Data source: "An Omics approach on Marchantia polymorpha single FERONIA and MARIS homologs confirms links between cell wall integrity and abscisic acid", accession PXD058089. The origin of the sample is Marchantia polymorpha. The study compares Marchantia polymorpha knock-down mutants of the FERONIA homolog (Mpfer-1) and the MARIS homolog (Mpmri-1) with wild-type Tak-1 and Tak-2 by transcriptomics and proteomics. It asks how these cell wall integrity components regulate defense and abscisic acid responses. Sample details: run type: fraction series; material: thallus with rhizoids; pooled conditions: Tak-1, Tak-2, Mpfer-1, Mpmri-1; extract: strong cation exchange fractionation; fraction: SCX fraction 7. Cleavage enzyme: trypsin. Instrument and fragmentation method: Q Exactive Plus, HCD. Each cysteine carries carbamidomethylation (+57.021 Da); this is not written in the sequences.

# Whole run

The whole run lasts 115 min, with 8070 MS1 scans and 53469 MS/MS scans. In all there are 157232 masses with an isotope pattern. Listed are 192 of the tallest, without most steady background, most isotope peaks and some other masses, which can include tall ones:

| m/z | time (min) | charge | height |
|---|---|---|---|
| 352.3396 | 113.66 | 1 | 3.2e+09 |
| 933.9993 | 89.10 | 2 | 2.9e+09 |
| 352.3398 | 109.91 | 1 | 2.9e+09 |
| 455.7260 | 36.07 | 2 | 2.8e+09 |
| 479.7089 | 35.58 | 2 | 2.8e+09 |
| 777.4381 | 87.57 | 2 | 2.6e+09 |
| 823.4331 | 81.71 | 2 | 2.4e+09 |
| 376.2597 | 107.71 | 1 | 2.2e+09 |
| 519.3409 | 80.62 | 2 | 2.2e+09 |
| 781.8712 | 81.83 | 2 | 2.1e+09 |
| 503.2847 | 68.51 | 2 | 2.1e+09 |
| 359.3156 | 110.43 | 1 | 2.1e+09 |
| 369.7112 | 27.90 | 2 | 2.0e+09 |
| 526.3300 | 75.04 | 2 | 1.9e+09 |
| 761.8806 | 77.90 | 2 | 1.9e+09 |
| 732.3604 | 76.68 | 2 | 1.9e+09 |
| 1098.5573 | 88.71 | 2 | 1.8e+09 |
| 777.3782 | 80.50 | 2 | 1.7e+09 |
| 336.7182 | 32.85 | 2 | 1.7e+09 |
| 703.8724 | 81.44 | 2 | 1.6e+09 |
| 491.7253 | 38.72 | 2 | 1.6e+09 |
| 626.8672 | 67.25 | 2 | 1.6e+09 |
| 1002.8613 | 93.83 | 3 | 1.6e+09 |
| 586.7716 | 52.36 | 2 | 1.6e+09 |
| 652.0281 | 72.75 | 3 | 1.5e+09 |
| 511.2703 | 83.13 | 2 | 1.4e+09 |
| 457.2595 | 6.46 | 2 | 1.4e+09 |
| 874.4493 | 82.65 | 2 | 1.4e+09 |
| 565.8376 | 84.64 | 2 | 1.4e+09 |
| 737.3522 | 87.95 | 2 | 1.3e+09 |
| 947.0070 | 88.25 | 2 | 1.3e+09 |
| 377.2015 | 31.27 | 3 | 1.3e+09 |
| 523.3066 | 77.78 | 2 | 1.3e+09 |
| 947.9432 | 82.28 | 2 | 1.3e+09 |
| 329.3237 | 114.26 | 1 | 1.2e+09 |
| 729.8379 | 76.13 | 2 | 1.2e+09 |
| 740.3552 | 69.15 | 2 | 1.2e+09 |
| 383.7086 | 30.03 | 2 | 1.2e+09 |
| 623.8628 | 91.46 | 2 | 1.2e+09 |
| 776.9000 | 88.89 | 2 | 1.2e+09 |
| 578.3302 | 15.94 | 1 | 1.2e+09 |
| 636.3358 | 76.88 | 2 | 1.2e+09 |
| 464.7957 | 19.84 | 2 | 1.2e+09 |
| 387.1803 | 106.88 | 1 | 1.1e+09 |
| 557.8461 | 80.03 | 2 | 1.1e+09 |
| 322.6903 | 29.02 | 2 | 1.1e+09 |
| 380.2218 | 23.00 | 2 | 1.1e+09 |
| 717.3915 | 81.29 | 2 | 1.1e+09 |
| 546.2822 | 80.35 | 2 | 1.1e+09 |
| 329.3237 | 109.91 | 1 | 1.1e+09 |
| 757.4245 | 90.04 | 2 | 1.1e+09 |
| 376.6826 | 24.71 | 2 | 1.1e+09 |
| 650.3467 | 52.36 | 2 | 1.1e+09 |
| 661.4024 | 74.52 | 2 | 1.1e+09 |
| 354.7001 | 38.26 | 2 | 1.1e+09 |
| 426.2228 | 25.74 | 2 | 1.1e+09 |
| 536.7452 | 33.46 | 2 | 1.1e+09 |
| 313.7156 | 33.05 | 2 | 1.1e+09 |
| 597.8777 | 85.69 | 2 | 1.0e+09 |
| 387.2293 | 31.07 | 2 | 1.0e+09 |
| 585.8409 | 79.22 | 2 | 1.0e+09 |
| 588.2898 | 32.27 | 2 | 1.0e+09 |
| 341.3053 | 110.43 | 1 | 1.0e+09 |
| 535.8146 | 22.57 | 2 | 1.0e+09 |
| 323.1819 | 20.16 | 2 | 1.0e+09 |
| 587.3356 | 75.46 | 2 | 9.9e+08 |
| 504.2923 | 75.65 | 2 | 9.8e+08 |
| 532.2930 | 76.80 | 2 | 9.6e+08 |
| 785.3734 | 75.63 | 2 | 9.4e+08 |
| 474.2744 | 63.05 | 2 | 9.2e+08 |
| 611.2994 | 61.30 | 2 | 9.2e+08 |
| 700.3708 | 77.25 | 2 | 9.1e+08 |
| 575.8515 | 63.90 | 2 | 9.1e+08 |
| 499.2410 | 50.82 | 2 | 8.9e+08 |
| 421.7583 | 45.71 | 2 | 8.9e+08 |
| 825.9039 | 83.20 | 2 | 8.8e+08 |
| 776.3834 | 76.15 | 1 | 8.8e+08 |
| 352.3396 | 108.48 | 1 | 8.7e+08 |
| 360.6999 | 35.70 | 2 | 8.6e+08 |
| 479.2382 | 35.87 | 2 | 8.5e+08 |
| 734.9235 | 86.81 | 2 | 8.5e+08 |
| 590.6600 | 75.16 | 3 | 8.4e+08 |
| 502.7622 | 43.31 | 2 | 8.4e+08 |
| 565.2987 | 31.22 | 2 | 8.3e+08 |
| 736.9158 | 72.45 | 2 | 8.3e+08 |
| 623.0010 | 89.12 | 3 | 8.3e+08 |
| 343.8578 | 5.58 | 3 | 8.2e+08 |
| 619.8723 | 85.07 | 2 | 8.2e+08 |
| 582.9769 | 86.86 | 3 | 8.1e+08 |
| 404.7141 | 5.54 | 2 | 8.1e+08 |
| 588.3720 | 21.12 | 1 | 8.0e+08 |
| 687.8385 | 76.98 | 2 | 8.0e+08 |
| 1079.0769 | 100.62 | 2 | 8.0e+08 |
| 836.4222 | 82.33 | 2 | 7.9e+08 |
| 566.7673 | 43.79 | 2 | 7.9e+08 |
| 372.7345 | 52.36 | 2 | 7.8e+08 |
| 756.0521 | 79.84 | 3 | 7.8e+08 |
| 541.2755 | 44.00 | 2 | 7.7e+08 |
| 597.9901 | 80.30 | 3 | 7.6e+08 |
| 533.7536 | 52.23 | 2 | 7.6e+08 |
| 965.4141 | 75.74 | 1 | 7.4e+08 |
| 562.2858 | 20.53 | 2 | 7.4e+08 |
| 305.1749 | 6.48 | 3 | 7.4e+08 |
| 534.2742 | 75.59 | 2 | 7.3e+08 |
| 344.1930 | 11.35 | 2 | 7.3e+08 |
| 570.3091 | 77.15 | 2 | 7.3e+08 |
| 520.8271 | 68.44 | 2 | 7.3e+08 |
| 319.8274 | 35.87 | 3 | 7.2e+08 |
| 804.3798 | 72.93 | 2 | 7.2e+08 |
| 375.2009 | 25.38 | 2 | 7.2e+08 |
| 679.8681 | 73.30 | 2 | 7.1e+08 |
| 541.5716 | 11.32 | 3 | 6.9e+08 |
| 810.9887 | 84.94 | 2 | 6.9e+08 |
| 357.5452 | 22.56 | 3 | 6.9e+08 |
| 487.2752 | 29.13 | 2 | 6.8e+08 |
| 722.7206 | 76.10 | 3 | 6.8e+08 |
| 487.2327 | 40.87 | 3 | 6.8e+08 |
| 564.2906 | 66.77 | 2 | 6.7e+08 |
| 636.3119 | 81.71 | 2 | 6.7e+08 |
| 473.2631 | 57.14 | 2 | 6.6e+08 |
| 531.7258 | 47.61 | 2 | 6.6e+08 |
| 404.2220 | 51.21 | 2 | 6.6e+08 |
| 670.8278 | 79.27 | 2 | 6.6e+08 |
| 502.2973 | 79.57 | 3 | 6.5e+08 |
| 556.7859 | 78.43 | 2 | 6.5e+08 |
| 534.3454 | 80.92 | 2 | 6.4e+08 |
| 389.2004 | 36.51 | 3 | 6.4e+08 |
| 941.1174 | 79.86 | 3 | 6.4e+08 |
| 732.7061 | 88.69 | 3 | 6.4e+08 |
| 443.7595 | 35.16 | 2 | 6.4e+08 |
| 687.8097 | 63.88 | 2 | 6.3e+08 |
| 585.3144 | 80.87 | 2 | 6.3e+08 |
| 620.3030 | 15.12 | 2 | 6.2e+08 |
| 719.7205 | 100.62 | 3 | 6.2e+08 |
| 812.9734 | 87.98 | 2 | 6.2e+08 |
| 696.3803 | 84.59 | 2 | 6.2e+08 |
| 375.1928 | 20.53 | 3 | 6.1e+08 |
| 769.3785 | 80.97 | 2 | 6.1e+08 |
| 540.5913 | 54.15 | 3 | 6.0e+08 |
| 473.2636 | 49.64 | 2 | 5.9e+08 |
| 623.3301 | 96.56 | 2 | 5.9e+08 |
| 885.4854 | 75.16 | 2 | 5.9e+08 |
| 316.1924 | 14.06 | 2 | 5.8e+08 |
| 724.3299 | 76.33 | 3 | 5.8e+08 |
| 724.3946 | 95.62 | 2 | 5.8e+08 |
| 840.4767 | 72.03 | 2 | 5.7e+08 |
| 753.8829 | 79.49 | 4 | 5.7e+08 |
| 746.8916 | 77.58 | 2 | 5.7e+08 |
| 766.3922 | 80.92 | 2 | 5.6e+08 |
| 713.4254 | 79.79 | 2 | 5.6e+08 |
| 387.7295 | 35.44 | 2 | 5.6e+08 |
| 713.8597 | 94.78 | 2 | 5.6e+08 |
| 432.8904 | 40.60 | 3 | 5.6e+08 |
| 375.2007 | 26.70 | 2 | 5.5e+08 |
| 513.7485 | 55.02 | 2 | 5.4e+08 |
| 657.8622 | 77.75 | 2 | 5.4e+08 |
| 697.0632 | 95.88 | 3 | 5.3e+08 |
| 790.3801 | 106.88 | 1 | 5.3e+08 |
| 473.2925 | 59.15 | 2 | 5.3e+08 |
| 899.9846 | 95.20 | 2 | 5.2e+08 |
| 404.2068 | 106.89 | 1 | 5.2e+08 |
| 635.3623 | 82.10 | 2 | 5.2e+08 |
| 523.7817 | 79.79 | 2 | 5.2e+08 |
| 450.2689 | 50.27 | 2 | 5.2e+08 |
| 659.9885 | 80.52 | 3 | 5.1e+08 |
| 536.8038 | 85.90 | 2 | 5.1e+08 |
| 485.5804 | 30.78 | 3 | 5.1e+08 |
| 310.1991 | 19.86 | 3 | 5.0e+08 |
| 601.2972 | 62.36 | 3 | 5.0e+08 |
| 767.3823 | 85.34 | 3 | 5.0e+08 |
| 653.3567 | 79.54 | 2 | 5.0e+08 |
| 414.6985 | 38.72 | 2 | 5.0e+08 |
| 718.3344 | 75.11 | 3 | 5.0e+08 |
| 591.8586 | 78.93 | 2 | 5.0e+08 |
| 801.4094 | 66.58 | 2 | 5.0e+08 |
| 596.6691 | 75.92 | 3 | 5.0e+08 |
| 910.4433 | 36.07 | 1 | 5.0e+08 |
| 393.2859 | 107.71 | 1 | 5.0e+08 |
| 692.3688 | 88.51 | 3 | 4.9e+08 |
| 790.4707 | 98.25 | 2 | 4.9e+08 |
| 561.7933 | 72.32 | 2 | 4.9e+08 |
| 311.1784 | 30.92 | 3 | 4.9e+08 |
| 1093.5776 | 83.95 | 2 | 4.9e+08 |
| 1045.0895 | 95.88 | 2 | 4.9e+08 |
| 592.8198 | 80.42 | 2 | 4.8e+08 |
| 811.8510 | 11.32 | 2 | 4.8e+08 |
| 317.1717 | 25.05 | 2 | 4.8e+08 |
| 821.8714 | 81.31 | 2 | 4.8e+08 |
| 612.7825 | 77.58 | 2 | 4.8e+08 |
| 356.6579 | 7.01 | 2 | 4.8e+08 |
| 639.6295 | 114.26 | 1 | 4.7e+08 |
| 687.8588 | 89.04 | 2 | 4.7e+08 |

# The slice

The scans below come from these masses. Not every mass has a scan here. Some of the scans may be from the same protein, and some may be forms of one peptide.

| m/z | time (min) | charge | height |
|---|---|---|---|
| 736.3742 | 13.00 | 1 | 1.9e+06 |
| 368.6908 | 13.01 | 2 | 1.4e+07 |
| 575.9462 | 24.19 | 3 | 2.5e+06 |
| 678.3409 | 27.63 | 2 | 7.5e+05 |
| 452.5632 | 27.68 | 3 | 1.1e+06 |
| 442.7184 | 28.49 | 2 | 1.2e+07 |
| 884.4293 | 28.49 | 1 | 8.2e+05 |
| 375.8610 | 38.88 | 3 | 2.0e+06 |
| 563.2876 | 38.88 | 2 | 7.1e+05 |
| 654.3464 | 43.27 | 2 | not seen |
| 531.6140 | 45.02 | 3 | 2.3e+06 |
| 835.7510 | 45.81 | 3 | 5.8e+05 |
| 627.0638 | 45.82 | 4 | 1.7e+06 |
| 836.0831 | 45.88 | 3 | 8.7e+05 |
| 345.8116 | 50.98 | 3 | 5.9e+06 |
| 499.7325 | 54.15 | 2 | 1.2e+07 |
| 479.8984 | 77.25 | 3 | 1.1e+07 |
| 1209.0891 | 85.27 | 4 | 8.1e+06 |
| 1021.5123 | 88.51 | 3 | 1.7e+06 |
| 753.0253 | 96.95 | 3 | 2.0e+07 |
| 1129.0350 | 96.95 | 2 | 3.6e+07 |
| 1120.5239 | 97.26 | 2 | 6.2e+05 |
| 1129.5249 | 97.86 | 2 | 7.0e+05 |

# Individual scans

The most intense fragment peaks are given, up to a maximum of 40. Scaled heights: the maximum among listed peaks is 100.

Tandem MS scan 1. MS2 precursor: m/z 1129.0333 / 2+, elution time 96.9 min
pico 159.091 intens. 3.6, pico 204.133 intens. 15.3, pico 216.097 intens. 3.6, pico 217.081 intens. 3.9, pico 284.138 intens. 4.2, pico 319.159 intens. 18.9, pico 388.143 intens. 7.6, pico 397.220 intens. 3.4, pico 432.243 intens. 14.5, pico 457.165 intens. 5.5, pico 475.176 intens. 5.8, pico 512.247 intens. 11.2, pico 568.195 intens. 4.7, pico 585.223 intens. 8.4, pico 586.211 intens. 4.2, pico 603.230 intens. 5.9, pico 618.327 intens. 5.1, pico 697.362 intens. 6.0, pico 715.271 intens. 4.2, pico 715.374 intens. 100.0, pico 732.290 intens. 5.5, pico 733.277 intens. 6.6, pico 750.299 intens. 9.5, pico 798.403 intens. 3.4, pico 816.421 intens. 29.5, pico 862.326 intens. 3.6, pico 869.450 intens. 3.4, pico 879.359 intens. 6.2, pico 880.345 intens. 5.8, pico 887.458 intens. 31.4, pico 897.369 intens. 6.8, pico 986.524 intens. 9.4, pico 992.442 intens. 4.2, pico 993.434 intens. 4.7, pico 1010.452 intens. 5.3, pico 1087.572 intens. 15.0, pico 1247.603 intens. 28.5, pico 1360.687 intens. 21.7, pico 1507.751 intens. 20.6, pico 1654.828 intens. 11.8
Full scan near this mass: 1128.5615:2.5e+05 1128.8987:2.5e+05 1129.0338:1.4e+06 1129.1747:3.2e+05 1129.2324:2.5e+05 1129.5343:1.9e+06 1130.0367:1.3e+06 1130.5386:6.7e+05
Fragment annotation: [(159.091, "Imm-W"), (204.133, "y2"), (216.097, "internal TN"), (217.081, "b2"), (284.138, "internal PW"), (319.159, "y3"), (388.143, "b4"), (397.220, "internal PWL"), (432.243, "y4"), (457.165, "b5-H2O"), (475.176, "b5"), (512.247, "internal PWLD"), (585.223, "b6-H2O"), (586.211, "b6-NH3"), (603.230, "b6"), (618.327, "y5"), (697.362, "y6-H2O"), (715.374, "y6"), (732.290, "b7-H2O"), (733.277, "b7-NH3"), (750.299, "b7"), (798.403, "y7-H2O"), (816.421, "y7"), (869.450, "y8-H2O"), (879.359, "b8-H2O"), (880.345, "b8-NH3"), (887.458, "y8"), (897.369, "b8"), (986.524, "y9"), (992.442, "b9-H2O"), (993.434, "b9-NH3"), (1010.452, "b9"), (1087.572, "y10"), (1247.603, "y11"), (1360.687, "y12"), (1507.751, "y13"), (1654.828, "y14")]
First choice: DTNGSQFFLCTVATPWLDGK
Probability correct: 0.99
Alternatives: none close
From: Peptidyl-prolyl cis-trans isomerase (AXG93_3932s1030, A0A176VHH1)

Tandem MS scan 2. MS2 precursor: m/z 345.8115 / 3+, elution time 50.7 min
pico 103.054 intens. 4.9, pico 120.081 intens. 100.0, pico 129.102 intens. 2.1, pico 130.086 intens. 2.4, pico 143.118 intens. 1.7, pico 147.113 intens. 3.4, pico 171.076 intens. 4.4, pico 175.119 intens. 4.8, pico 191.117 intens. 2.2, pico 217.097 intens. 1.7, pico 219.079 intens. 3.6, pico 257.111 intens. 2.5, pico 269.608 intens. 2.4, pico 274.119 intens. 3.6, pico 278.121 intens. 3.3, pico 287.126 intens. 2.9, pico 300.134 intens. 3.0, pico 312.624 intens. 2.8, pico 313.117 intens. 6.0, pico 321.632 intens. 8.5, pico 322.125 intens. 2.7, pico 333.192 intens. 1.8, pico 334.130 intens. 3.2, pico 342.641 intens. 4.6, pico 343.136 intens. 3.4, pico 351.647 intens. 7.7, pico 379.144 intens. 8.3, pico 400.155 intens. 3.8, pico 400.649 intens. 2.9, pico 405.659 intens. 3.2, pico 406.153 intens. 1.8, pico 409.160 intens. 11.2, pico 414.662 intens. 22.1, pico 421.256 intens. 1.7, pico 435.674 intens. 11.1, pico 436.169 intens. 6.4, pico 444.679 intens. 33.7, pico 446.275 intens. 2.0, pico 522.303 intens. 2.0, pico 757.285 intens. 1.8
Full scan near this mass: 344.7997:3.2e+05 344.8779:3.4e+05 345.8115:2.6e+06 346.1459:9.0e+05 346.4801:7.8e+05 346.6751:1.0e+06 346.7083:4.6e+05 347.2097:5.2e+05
Fragment annotation: [(120.081, "Imm-F"), (175.119, "y1"), (191.117, "a2"), (342.641, "y5-H2O 2+"), (343.136, "y5-NH3 2+"), (351.647, "y5 2+"), (400.155, "y6-H2O 2+"), (400.649, "y6-NH3 2+"), (409.160, "y6 2+"), (421.256, "y3"), (435.674, "y7-H2O 2+"), (436.169, "y7-NH3 2+"), (444.679, "y7 2+")]
First choice: FADENFVR with a calcium ion in place of two protons (+37.947 Da); the site is not settled
Probability correct: 0.90
Alternatives: none close
From: Peptidyl-prolyl cis-trans isomerase (AXG93_3932s1030, A0A176VHH1)

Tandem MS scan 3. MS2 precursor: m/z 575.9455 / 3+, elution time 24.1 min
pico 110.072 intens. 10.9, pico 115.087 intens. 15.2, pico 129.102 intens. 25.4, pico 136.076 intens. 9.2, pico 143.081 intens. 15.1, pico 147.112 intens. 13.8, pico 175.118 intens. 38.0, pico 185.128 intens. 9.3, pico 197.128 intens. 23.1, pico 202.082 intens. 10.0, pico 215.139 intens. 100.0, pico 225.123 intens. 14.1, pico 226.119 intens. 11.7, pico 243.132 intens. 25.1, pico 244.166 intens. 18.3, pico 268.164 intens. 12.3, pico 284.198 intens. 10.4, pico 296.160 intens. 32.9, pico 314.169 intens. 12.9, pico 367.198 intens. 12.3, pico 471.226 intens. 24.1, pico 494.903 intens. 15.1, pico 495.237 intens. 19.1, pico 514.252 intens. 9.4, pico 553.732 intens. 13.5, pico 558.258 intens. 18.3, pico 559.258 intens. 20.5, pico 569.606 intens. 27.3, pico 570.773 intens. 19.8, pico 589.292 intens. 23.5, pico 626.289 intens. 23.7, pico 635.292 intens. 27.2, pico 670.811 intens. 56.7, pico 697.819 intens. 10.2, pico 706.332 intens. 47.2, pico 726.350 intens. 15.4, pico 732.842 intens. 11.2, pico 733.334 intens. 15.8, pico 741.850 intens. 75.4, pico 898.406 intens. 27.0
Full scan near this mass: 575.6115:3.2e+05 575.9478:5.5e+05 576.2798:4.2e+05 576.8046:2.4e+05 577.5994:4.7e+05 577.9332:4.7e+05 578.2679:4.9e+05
Fragment annotation: [(110.072, "Imm-H"), (115.087, "internal AA-CO"), (143.081, "internal AA"), (175.118, "y1"), (185.128, "internal LA"), (215.139, "a2"), (225.123, "b2-H2O"), (243.132, "b2"), (296.160, "b3-H2O"), (314.169, "b3"), (367.198, "b4-H2O"), (471.226, "y13 3+"), (494.903, "y14 3+"), (495.237, "y14 3+ isotope"), (569.606, "prec-H2O 3+"), (570.773, "y10 2+"), (589.292, "y5"), (626.289, "y11-H2O 2+"), (635.292, "y11 2+"), (670.811, "y12 2+"), (697.819, "y13-NH3 2+"), (706.332, "y13 2+"), (726.350, "y6"), (732.842, "y14-H2O 2+"), (733.334, "y14-NH3 2+"), (741.850, "y14 2+"), (898.406, "y8")]
First choice: ELAAAENKGDHGEIDR with an M+1 precursor
Probability correct: 0.99
Alternatives: none close
From: Plus3 domain-containing protein (Mp_1g16830, A0AAF6AR00)

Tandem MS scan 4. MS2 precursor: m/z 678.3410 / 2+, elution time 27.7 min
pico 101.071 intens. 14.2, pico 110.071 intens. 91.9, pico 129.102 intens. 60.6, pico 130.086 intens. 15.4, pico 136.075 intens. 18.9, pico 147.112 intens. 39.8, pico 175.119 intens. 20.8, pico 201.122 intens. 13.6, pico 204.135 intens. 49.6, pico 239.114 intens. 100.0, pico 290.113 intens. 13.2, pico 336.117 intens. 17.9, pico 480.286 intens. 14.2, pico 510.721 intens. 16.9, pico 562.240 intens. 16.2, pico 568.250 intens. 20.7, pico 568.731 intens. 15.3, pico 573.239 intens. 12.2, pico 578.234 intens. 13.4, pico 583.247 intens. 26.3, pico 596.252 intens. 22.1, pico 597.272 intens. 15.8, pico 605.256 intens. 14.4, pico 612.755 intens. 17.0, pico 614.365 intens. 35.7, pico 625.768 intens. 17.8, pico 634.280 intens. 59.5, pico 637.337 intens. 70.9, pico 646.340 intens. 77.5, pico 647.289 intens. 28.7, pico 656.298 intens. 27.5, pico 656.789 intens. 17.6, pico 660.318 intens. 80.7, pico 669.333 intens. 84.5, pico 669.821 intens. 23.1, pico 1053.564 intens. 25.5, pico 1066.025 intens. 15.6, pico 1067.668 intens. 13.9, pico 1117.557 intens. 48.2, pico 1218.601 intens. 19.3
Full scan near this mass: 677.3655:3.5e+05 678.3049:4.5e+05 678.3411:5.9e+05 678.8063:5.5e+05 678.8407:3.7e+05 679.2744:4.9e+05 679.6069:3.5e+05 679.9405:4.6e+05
Fragment annotation: [(110.071, "Imm-H"), (129.102, "y1-H2O"), (130.086, "y1-NH3"), (147.112, "y1"), (204.135, "y2"), (239.114, "b2"), (646.340, "prec-CH4SO 2+"), (669.333, "prec-H2O 2+"), (669.821, "prec-NH3 2+"), (1053.564, "y12-CH4SO"), (1117.557, "y12"), (1218.601, "y13")]
First choice: HTGPGVLSM(ox)ANAGK
Probability correct: 0.90
Alternatives: none close
From: Peptidyl-prolyl cis-trans isomerase (AXG93_3932s1030, A0A176VHH1)

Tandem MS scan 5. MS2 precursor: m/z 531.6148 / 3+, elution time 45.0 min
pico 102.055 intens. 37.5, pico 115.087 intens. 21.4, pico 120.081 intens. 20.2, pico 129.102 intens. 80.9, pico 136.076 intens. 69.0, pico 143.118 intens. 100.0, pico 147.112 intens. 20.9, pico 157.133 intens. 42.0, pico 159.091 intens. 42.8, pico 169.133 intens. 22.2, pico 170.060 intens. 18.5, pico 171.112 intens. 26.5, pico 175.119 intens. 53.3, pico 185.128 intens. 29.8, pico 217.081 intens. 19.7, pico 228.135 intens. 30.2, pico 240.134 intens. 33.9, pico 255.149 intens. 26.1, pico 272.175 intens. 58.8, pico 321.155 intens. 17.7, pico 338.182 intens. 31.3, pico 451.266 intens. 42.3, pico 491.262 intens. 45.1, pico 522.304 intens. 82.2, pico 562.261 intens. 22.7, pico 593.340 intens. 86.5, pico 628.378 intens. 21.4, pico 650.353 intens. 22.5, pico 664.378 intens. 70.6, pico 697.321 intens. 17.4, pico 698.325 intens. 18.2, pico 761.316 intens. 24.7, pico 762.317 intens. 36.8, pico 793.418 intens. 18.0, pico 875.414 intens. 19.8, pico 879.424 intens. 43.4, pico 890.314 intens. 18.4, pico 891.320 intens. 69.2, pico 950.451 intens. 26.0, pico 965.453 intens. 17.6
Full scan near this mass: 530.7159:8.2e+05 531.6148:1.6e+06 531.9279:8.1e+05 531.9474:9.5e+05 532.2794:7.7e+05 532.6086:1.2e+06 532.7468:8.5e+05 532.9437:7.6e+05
Fragment annotation: [(102.055, "a1"), (136.076, "Imm-Y"), (175.119, "y1"), (240.134, "b2-H2O"), (321.155, "y2-NH3"), (338.182, "y2"), (451.266, "y3"), (522.304, "y4"), (593.340, "y5"), (664.378, "y6"), (793.418, "y7"), (950.451, "y9-NH3")]
First choice: EKPVATSSEAAALYR
Probability correct: 0.99
Alternatives: none close
From: Plus3 domain-containing protein (Mp_1g16830, A0AAF6AR00)

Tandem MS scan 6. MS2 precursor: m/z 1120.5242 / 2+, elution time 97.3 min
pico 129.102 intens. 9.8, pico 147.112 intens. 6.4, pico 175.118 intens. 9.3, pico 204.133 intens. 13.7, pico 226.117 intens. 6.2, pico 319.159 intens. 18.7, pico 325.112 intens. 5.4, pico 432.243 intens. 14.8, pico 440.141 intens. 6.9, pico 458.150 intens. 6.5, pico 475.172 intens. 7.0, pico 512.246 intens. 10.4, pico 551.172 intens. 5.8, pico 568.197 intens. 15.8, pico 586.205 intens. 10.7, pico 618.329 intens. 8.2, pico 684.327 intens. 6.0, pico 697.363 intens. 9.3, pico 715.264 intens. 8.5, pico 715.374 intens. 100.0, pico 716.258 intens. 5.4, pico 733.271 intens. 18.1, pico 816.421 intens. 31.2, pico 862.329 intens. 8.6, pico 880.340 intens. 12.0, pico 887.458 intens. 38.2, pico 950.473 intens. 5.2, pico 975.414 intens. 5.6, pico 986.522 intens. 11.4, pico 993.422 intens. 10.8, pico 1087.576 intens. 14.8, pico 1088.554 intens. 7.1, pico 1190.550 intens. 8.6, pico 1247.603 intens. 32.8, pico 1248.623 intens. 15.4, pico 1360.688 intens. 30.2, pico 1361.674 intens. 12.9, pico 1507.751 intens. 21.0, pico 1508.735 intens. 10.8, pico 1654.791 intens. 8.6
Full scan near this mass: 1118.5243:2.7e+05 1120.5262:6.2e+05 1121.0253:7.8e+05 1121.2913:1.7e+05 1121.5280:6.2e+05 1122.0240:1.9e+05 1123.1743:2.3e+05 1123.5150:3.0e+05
Compared with scan 1, the neutral mass is about 17.02 Da lighter. The peaks in common include that scan's y6, y7, y8, y9, y10, y11, y12 and y13. Shifted by that mass: that scan's b5 to 458.150, b6 to 586.205, b7 to 733.271, b8 to 880.340, b9 to 993.422.
Fragment annotation: [(129.102, "y1-H2O"), (147.112, "y1"), (204.133, "y2"), (319.159, "y3"), (432.243, "y4"), (440.141, "b5-H2O"), (458.150, "b5"), (512.246, "internal PWLD"), (568.197, "b6-H2O"), (586.205, "b6"), (697.363, "y6-H2O"), (715.264, "b7-H2O"), (715.374, "y6"), (733.271, "b7"), (816.421, "y7"), (862.329, "b8-H2O"), (880.340, "b8"), (887.458, "y8"), (975.414, "b9-H2O"), (986.522, "y9"), (993.422, "b9"), (1087.576, "y10"), (1247.603, "y11"), (1360.688, "y12"), (1507.751, "y13")]
First choice: DTN(-nh3)GSQFFLCTVATPWLDGK
Probability correct: 0.65
Alternatives: none close
From: Peptidyl-prolyl cis-trans isomerase (AXG93_3932s1030, A0A176VHH1), if the peptide is right

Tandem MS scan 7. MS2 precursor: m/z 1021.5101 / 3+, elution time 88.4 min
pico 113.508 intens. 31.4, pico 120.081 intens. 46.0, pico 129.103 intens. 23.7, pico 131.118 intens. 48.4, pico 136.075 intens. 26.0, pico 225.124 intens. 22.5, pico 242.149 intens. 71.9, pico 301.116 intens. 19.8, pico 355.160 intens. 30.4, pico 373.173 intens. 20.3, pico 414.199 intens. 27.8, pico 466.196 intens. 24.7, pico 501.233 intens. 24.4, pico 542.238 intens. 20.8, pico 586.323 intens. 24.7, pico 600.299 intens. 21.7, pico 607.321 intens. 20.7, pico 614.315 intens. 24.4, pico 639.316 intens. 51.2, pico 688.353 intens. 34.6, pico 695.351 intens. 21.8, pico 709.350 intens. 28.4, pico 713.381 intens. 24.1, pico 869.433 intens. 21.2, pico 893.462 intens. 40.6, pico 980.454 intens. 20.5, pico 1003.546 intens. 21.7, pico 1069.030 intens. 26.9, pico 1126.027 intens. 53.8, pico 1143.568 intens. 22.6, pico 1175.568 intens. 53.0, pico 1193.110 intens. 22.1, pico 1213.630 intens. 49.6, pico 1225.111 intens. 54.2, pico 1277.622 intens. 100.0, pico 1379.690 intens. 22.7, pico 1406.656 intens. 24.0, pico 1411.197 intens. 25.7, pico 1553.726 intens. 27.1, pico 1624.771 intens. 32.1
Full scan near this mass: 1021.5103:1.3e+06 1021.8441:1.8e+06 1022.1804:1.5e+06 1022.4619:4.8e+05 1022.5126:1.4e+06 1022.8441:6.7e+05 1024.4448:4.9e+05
Fragment annotation: [(120.081, "Imm-F"), (129.103, "y1-H2O"), (225.124, "b2-NH3"), (242.149, "b2"), (301.116, "internal QGD"), (373.173, "internal GDSI"), (414.199, "b4"), (501.233, "b5"), (542.238, "y4"), (586.323, "a6"), (614.315, "b6"), (639.316, "y11 2+"), (713.381, "b7"), (869.433, "y15 2+"), (980.454, "y8"), (1069.030, "y19 2+"), (1126.027, "y20 2+"), (1143.568, "y21-CH4SO 2+"), (1175.568, "y21 2+"), (1193.110, "y22-CH4SO 2+"), (1213.630, "y11-CH4SO"), (1225.111, "y22 2+"), (1277.622, "y11"), (1406.656, "y12"), (1411.197, "y26 2+"), (1553.726, "y13"), (1624.771, "y14")]
First choice: LQGDSIVVNGNDLLAFEPTVSHTITM(ox)M(ox)K
Probability correct: 0.99
Alternatives: none close
From: Altered inheritance of mitochondria protein 24, mitochondrial (Mp_4g15130, A0AAF6BA37)

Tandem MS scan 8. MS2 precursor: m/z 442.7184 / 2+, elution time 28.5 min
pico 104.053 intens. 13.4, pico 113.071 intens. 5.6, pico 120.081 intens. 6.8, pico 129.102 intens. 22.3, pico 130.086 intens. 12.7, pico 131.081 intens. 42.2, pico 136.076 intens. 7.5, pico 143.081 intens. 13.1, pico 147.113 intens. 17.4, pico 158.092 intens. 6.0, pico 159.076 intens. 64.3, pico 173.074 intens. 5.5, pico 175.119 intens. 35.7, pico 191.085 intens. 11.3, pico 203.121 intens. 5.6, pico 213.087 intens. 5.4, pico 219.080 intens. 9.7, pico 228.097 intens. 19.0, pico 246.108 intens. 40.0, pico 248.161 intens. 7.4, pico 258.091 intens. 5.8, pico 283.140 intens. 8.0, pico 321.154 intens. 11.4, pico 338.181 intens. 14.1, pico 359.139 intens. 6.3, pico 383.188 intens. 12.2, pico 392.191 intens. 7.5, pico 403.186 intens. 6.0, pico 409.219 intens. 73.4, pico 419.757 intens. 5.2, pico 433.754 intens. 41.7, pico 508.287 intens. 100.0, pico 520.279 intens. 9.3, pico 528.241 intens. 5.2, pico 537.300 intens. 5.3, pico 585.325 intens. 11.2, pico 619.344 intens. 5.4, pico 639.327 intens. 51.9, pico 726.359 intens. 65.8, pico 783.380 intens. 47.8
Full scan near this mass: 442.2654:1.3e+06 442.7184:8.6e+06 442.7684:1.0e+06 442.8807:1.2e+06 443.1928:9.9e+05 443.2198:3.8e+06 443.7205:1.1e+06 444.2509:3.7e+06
Fragment annotation: [(104.053, "Imm-M"), (131.081, "a2"), (136.076, "Imm-Y"), (158.092, "y1-NH3"), (159.076, "b2"), (175.119, "y1"), (191.085, "internal SM-CO"), (219.080, "internal SM"), (228.097, "b3-H2O"), (246.108, "b3"), (321.154, "y2-NH3"), (338.181, "y2"), (359.139, "b4-H2O"), (383.188, "y7-H2O 2+"), (392.191, "y7 2+"), (409.219, "y3"), (508.287, "y4"), (639.327, "y5"), (726.359, "y6"), (783.380, "y7")]
First choice: TGSMVAYR
Probability correct: 0.99
Alternatives: none close
From: Altered inheritance of mitochondria protein 24, mitochondrial (Mp_4g15130, A0AAF6BA37)

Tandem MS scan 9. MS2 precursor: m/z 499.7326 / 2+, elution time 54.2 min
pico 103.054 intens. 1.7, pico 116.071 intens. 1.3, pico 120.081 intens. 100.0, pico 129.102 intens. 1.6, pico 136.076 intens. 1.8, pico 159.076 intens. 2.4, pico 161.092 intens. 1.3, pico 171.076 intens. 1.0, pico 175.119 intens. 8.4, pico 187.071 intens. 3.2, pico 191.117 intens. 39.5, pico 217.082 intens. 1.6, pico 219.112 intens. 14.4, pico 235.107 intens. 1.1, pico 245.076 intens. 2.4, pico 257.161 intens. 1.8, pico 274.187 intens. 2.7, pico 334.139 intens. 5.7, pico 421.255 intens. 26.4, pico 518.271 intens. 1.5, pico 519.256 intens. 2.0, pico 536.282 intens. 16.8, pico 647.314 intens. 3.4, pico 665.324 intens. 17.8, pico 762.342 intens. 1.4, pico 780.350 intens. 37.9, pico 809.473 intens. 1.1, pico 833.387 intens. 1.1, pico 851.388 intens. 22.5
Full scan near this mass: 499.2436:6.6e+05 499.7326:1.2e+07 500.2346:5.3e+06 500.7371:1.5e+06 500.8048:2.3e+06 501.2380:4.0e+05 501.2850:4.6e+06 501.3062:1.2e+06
Fragment annotation: [(120.081, "Imm-F"), (159.076, "internal AD-CO"), (175.119, "y1"), (187.071, "internal AD"), (191.117, "a2"), (217.082, "internal DE-CO"), (219.112, "b2"), (245.076, "internal DE"), (257.161, "y2-NH3"), (274.187, "y2"), (334.139, "b3"), (421.255, "y3"), (518.271, "y4-H2O"), (519.256, "y4-NH3"), (536.282, "y4"), (647.314, "y5-H2O"), (665.324, "y5"), (762.342, "y6-H2O"), (780.350, "y6"), (851.388, "y7")]
First choice: FADEN(deam)FVR
Probability correct: 0.99
Alternatives: none close
From: Peptidyl-prolyl cis-trans isomerase (AXG93_3932s1030, A0A176VHH1)

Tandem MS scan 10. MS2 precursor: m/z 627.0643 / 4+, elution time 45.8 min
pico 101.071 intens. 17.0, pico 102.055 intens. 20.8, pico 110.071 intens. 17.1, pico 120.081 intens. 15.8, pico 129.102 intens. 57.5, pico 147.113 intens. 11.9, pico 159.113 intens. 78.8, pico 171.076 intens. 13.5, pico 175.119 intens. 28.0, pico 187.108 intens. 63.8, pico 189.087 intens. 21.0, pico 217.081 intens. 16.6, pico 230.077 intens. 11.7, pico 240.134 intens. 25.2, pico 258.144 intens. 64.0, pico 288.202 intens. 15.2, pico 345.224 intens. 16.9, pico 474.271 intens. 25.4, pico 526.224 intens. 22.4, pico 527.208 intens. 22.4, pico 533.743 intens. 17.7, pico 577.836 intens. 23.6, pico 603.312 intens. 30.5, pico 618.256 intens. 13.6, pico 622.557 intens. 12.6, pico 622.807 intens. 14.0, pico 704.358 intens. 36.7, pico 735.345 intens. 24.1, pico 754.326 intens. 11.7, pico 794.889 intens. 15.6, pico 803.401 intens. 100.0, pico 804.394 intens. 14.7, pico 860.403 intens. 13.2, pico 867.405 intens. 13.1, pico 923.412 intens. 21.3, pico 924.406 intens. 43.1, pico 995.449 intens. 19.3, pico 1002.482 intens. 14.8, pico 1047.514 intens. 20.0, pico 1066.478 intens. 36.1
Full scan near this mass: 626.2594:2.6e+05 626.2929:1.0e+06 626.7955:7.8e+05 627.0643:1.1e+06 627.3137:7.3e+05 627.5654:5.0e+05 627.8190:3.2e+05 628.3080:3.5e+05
Fragment annotation: [(101.071, "a1"), (102.055, "Imm-E"), (110.071, "Imm-H"), (175.119, "y1"), (345.224, "y3"), (474.271, "y4"), (526.224, "b5-H2O"), (527.208, "b5-NH3"), (603.312, "y5"), (622.557, "prec-H2O 4+"), (622.807, "prec-NH3 4+"), (704.358, "y6"), (754.326, "b7-H2O"), (794.889, "y14-NH3 2+"), (803.401, "y14 2+"), (1047.514, "y9")]
First choice: QSVNDVEKPPNHLNQTTEEVAR
Probability correct: 0.90
Alternatives: none close
From: UDENN domain-containing protein (AXG93_223s1180, A0A176W741)

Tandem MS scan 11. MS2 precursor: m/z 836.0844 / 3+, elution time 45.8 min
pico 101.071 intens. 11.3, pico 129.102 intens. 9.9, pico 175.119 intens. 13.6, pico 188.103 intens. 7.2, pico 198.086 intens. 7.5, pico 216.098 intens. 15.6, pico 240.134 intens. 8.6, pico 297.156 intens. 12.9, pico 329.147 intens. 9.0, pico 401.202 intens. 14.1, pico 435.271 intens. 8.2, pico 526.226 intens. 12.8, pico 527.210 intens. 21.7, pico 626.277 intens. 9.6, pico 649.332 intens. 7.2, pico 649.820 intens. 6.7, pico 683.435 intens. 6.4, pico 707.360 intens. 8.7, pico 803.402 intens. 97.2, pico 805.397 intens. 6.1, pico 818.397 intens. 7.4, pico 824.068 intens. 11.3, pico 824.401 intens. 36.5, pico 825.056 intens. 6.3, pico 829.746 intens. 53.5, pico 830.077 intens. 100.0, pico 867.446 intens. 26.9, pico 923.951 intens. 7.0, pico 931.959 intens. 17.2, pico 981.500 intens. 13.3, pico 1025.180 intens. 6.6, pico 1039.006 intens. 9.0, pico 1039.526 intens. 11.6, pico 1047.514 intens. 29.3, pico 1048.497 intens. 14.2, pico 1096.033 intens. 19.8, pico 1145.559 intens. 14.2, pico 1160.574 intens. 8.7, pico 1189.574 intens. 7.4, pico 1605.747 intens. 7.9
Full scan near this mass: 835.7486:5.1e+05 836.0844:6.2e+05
Fragment annotation: [(101.071, "a1"), (175.119, "y1"), (188.103, "a2"), (198.086, "b2-H2O"), (216.098, "b2"), (297.156, "b3-H2O"), (329.147, "internal VND"), (526.226, "b5-H2O"), (527.210, "b5-NH3"), (626.277, "b6-NH3"), (649.332, "y11 2+"), (803.402, "y14 2+"), (805.397, "y7"), (829.746, "prec-H2O 3+"), (830.077, "prec-NH3 3+"), (867.446, "y15 2+"), (931.959, "y16 2+"), (981.500, "y17 2+"), (1039.006, "y18 2+"), (1047.514, "y9"), (1096.033, "y19 2+"), (1145.559, "y20 2+"), (1160.574, "y10")]
First choice: QSVNDVEKPPNHLNQTTEEVAR with an M+1 precursor
Probability correct: 0.99
Alternatives: none close
From: UDENN domain-containing protein (AXG93_223s1180, A0A176W741)

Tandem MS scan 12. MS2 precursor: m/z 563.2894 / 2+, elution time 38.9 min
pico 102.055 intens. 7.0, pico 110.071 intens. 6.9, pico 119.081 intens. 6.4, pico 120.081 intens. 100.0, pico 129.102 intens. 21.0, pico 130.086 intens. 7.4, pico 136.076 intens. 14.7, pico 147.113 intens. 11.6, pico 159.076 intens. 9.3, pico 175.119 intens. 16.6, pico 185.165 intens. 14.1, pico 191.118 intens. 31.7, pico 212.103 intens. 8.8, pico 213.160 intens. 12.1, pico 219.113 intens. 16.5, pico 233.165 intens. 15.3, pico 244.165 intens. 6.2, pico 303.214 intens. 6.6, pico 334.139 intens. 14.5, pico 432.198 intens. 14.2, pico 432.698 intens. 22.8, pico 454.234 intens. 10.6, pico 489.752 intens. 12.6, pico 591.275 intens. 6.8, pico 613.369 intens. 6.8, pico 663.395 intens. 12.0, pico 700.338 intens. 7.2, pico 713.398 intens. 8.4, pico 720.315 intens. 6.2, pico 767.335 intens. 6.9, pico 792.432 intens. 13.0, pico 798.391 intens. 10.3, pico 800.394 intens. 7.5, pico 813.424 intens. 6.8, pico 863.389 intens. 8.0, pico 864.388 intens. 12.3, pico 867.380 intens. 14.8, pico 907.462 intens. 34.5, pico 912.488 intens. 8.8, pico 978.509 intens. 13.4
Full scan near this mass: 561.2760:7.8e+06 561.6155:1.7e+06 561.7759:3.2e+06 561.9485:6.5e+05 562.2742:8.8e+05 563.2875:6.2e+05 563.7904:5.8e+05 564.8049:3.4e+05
Compared with scan 9, the neutral mass is about 127.11 Da heavier. Shared peaks include that scan's b2 and b3. Moved by the same mass: scan 9's y4 to 663.395 (y5 here), y5 to 792.432 (y6 here), y6 to 907.462 (y7 here), y7 to 978.509 (y8 here).
Fragment annotation: [(102.055, "Imm-E"), (120.081, "Imm-F"), (129.102, "y1-H2O"), (130.086, "y1-NH3"), (147.113, "y1"), (191.118, "a2"), (219.113, "b2"), (303.214, "y2"), (334.139, "b3"), (454.234, "y7 2+"), (489.752, "y8 2+"), (663.395, "y5"), (792.432, "y6"), (907.462, "y7"), (978.509, "y8")]
First choice: FADENFVRK
Probability correct: 0.99
Alternatives: none close
From: Peptidyl-prolyl cis-trans isomerase (AXG93_3932s1030, A0A176VHH1)

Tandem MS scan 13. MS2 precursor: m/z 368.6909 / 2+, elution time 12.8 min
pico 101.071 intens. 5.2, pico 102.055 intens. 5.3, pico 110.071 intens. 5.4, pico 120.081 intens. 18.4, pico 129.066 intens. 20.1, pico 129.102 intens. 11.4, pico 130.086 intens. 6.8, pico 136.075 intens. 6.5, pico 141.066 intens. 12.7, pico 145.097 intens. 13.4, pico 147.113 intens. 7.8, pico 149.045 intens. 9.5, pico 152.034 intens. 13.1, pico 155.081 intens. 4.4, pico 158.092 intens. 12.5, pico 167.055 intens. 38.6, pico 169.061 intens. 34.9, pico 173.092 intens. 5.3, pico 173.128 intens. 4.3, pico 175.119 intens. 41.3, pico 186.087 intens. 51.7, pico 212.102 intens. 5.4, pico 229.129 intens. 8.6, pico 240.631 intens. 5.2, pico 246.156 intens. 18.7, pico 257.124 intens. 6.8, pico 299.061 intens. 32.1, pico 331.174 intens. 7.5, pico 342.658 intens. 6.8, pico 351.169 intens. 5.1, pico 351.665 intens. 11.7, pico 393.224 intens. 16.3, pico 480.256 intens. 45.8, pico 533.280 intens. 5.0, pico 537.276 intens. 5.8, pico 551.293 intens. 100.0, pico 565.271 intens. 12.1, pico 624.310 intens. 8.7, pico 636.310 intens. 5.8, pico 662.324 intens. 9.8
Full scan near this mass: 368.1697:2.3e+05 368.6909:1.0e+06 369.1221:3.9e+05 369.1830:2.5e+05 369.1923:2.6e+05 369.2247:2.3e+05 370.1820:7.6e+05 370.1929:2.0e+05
Fragment annotation: [(101.071, "Imm-Q"), (120.081, "Imm-F"), (158.092, "a2"), (169.061, "b2-NH3"), (175.119, "y1"), (186.087, "b2"), (229.129, "a3"), (240.631, "y4 2+"), (246.156, "y2"), (257.124, "b3"), (331.174, "y6-H2O 2+"), (393.224, "y3"), (480.256, "y4"), (533.280, "y5-H2O"), (551.293, "y5"), (662.324, "y6-NH3")]
First choice: GQASFAR
Probability correct: 0.85
Alternatives: none close
From: Altered inheritance of mitochondria protein 24, mitochondrial (Mp_4g15130, A0AAF6BA37)

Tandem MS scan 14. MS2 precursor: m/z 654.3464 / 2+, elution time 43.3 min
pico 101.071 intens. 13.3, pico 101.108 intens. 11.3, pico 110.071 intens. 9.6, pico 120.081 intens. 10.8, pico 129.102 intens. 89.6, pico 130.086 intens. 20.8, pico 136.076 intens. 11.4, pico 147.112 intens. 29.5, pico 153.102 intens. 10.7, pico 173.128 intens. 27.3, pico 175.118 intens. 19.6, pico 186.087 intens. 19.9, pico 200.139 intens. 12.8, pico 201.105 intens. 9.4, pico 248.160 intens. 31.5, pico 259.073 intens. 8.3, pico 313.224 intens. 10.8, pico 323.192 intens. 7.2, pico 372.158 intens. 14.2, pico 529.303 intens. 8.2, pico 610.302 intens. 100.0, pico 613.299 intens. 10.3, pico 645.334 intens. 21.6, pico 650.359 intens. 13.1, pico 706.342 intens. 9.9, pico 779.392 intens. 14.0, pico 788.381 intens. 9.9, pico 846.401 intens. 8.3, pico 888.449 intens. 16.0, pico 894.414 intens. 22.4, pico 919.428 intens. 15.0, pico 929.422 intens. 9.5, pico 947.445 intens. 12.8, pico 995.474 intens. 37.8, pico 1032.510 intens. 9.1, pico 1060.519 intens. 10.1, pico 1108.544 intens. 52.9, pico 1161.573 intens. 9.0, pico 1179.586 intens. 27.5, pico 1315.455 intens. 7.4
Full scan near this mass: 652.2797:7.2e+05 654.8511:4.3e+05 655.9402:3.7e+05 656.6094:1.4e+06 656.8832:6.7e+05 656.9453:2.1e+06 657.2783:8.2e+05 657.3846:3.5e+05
Fragment annotation: [(101.108, "a1"), (129.102, "y1-H2O"), (130.086, "y1-NH3"), (147.112, "y1"), (200.139, "b2"), (248.160, "y2"), (313.224, "b3"), (529.303, "b5"), (645.334, "prec-H2O 2+"), (650.359, "y6"), (779.392, "y7"), (846.401, "b8"), (894.414, "y8"), (929.422, "b9-H2O"), (947.445, "b9"), (995.474, "y9"), (1060.519, "b10"), (1108.544, "y10"), (1161.573, "b11"), (1179.586, "y11")]
First choice: KALTDEGMTLTK
Probability correct: 0.99
Alternatives: none close
From: Altered inheritance of mitochondria protein 24, mitochondrial (Mp_4g15130, A0AAF6BA37)

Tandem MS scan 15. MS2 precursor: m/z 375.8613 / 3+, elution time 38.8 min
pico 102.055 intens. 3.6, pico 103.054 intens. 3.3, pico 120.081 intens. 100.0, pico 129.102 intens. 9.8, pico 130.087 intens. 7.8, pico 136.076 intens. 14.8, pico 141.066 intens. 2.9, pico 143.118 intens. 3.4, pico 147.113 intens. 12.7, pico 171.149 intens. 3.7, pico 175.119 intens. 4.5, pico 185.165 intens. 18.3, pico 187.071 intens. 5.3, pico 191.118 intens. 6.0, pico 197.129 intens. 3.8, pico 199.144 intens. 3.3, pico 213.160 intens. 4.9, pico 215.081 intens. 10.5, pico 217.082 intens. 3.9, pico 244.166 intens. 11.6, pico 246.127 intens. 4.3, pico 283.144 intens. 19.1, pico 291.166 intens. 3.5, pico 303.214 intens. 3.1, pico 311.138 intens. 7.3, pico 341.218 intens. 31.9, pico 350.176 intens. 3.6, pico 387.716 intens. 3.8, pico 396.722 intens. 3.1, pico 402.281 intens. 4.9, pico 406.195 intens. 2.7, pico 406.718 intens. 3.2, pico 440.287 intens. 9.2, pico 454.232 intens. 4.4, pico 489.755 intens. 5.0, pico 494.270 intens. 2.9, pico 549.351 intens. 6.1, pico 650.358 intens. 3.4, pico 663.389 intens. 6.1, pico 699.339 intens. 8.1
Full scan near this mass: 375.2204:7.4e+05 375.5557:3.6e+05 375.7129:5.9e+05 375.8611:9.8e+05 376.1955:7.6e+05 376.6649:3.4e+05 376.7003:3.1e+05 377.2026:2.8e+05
The same neutral mass as scan 12, in a different charge state and at about the same time. The peaks in common include that scan's y1, y2, y5, y7 2+ and y8 2+.
Fragment annotation: [(102.055, "Imm-E"), (120.081, "Imm-F"), (129.102, "y1-H2O"), (130.087, "y1-NH3"), (147.113, "y1"), (187.071, "internal AD"), (191.118, "a2"), (303.214, "y2"), (387.716, "y6-H2O 2+"), (396.722, "y6 2+"), (402.281, "y3"), (454.232, "y7 2+"), (489.755, "y8 2+"), (549.351, "y4"), (663.389, "y5")]
First choice: FADENFVRK
Probability correct: 0.99
Alternatives: none close
From: Peptidyl-prolyl cis-trans isomerase (AXG93_3932s1030, A0A176VHH1)

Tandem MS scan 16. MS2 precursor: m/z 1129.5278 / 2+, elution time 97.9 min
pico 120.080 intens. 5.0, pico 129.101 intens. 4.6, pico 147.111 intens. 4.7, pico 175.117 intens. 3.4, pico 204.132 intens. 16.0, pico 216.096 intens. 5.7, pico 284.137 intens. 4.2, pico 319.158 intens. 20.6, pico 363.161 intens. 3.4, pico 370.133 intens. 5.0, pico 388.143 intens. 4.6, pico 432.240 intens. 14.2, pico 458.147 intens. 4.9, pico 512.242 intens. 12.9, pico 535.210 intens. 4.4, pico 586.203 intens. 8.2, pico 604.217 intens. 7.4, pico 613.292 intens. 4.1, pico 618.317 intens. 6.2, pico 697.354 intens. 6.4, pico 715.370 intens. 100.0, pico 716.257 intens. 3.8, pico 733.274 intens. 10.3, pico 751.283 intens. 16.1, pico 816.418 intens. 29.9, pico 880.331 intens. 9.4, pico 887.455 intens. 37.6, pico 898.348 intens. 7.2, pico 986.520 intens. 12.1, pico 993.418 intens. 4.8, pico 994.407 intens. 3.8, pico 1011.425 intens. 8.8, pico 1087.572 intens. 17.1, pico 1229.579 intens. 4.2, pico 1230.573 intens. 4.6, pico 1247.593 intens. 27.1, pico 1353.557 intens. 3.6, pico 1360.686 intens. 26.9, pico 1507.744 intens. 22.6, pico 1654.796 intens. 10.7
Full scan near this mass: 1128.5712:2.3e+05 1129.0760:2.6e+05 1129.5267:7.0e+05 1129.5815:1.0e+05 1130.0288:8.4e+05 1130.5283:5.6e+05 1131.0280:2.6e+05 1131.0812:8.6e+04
Fragment annotation: [(120.080, "Imm-F"), (129.101, "y1-H2O"), (147.111, "y1"), (204.132, "y2"), (216.096, "internal TN"), (284.137, "internal PW"), (319.158, "y3"), (370.133, "b4-H2O"), (388.143, "b4"), (432.240, "y4"), (458.147, "b5-NH3"), (512.242, "internal PWLD"), (586.203, "b6-H2O"), (604.217, "b6"), (618.317, "y5"), (697.354, "y6-H2O"), (715.370, "y6"), (733.274, "b7-H2O"), (751.283, "b7"), (816.418, "y7"), (880.331, "b8-H2O"), (887.455, "y8"), (898.348, "b8"), (986.520, "y9"), (993.418, "b9-H2O"), (994.407, "b9-NH3"), (1011.425, "b9"), (1087.572, "y10"), (1229.579, "y11-H2O"), (1230.573, "y11-NH3"), (1247.593, "y11"), (1353.557, "b12-H2O"), (1360.686, "y12"), (1507.744, "y13"), (1654.796, "y14")]
First choice: DTNGSQ(deam)FFLCTVATPWLDGK
Probability correct: 0.50
Alternatives: DTN(deam)GSQFFLCTVATPWLDGK, 0.45
From: Peptidyl-prolyl cis-trans isomerase (AXG93_3932s1030, A0A176VHH1)

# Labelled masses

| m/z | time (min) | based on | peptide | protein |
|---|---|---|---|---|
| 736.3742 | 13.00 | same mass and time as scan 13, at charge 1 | GQASFAR | Altered inheritance of mitochondria protein 24, mitochondrial (A0AAF6BA37) |
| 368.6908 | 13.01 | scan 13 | GQASFAR | Altered inheritance of mitochondria protein 24, mitochondrial (A0AAF6BA37) |
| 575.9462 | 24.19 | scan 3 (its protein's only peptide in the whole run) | ELAAAENKGDHGEIDR with an M+1 precursor | Plus3 domain-containing protein (A0AAF6AR00) (rests on one peptide) |
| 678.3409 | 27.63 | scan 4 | HTGPGVLSM(ox)ANAGK | Peptidyl-prolyl cis-trans isomerase (A0A176VHH1) |
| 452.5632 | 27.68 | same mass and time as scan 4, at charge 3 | HTGPGVLSM(ox)ANAGK | Peptidyl-prolyl cis-trans isomerase (A0A176VHH1) |
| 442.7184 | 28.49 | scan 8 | TGSMVAYR | Altered inheritance of mitochondria protein 24, mitochondrial (A0AAF6BA37) |
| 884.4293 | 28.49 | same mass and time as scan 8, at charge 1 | TGSMVAYR | Altered inheritance of mitochondria protein 24, mitochondrial (A0AAF6BA37) |
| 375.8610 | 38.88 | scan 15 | FADENFVRK | Peptidyl-prolyl cis-trans isomerase (A0A176VHH1) |
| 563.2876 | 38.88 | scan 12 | FADENFVRK | Peptidyl-prolyl cis-trans isomerase (A0A176VHH1) |
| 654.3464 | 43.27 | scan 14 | KALTDEGMTLTK | Altered inheritance of mitochondria protein 24, mitochondrial (A0AAF6BA37) |
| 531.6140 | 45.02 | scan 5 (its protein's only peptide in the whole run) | EKPVATSSEAAALYR | Plus3 domain-containing protein (A0AAF6AR00) (rests on one peptide) |
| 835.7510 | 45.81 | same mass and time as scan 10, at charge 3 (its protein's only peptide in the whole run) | QSVNDVEKPPNHLNQTTEEVAR | UDENN domain-containing protein (A0A176W741) (rests on one peptide) |
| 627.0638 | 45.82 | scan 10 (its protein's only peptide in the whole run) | QSVNDVEKPPNHLNQTTEEVAR | UDENN domain-containing protein (A0A176W741) (rests on one peptide) |
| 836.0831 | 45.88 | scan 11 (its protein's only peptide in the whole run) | QSVNDVEKPPNHLNQTTEEVAR with an M+1 precursor | UDENN domain-containing protein (A0A176W741) (rests on one peptide) |
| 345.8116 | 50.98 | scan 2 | FADENFVR and a calcium ion in place of two protons (+37.947 Da), position not fixed by the fragments | Peptidyl-prolyl cis-trans isomerase (A0A176VHH1) |
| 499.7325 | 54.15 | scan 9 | FADEN(deam)FVR | Peptidyl-prolyl cis-trans isomerase (A0A176VHH1) |
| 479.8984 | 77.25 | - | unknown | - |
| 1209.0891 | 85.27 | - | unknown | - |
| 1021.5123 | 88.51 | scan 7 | LQGDSIVVNGNDLLAFEPTVSHTITM(ox)M(ox)K | Altered inheritance of mitochondria protein 24, mitochondrial (A0AAF6BA37) |
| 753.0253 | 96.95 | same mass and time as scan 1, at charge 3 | DTNGSQFFLCTVATPWLDGK | Peptidyl-prolyl cis-trans isomerase (A0A176VHH1) |
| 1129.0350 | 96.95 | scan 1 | DTNGSQFFLCTVATPWLDGK | Peptidyl-prolyl cis-trans isomerase (A0A176VHH1) |
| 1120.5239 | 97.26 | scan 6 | DTN(-nh3)GSQFFLCTVATPWLDGK (uncertain) | Peptidyl-prolyl cis-trans isomerase (A0A176VHH1), if the peptide is right |
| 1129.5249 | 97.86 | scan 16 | DTNGSQ(deam)FFLCTVATPWLDGK (site uncertain) | Peptidyl-prolyl cis-trans isomerase (A0A176VHH1) |

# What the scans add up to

- Scans 1, 2, 4, 9, 12, 15 and 16: 4 peptides of Peptidyl-prolyl cis-trans isomerase (AXG93_3932s1030, A0A176VHH1). These scans cover residues 93-135 of its 175 residues. Scan 6 may belong here too.
- Scans 3 and 5: 2 peptides of Plus3 domain-containing protein (Mp_1g16830, A0AAF6AR00). These scans cover residues 438-453 and 545-559 of its 637 residues.
- Scans 7, 8, 13 and 14: 4 peptides of Altered inheritance of mitochondria protein 24, mitochondrial (Mp_4g15130, A0AAF6BA37). These scans cover residues 52-66, 80-91 and 114-141 of its 243 residues.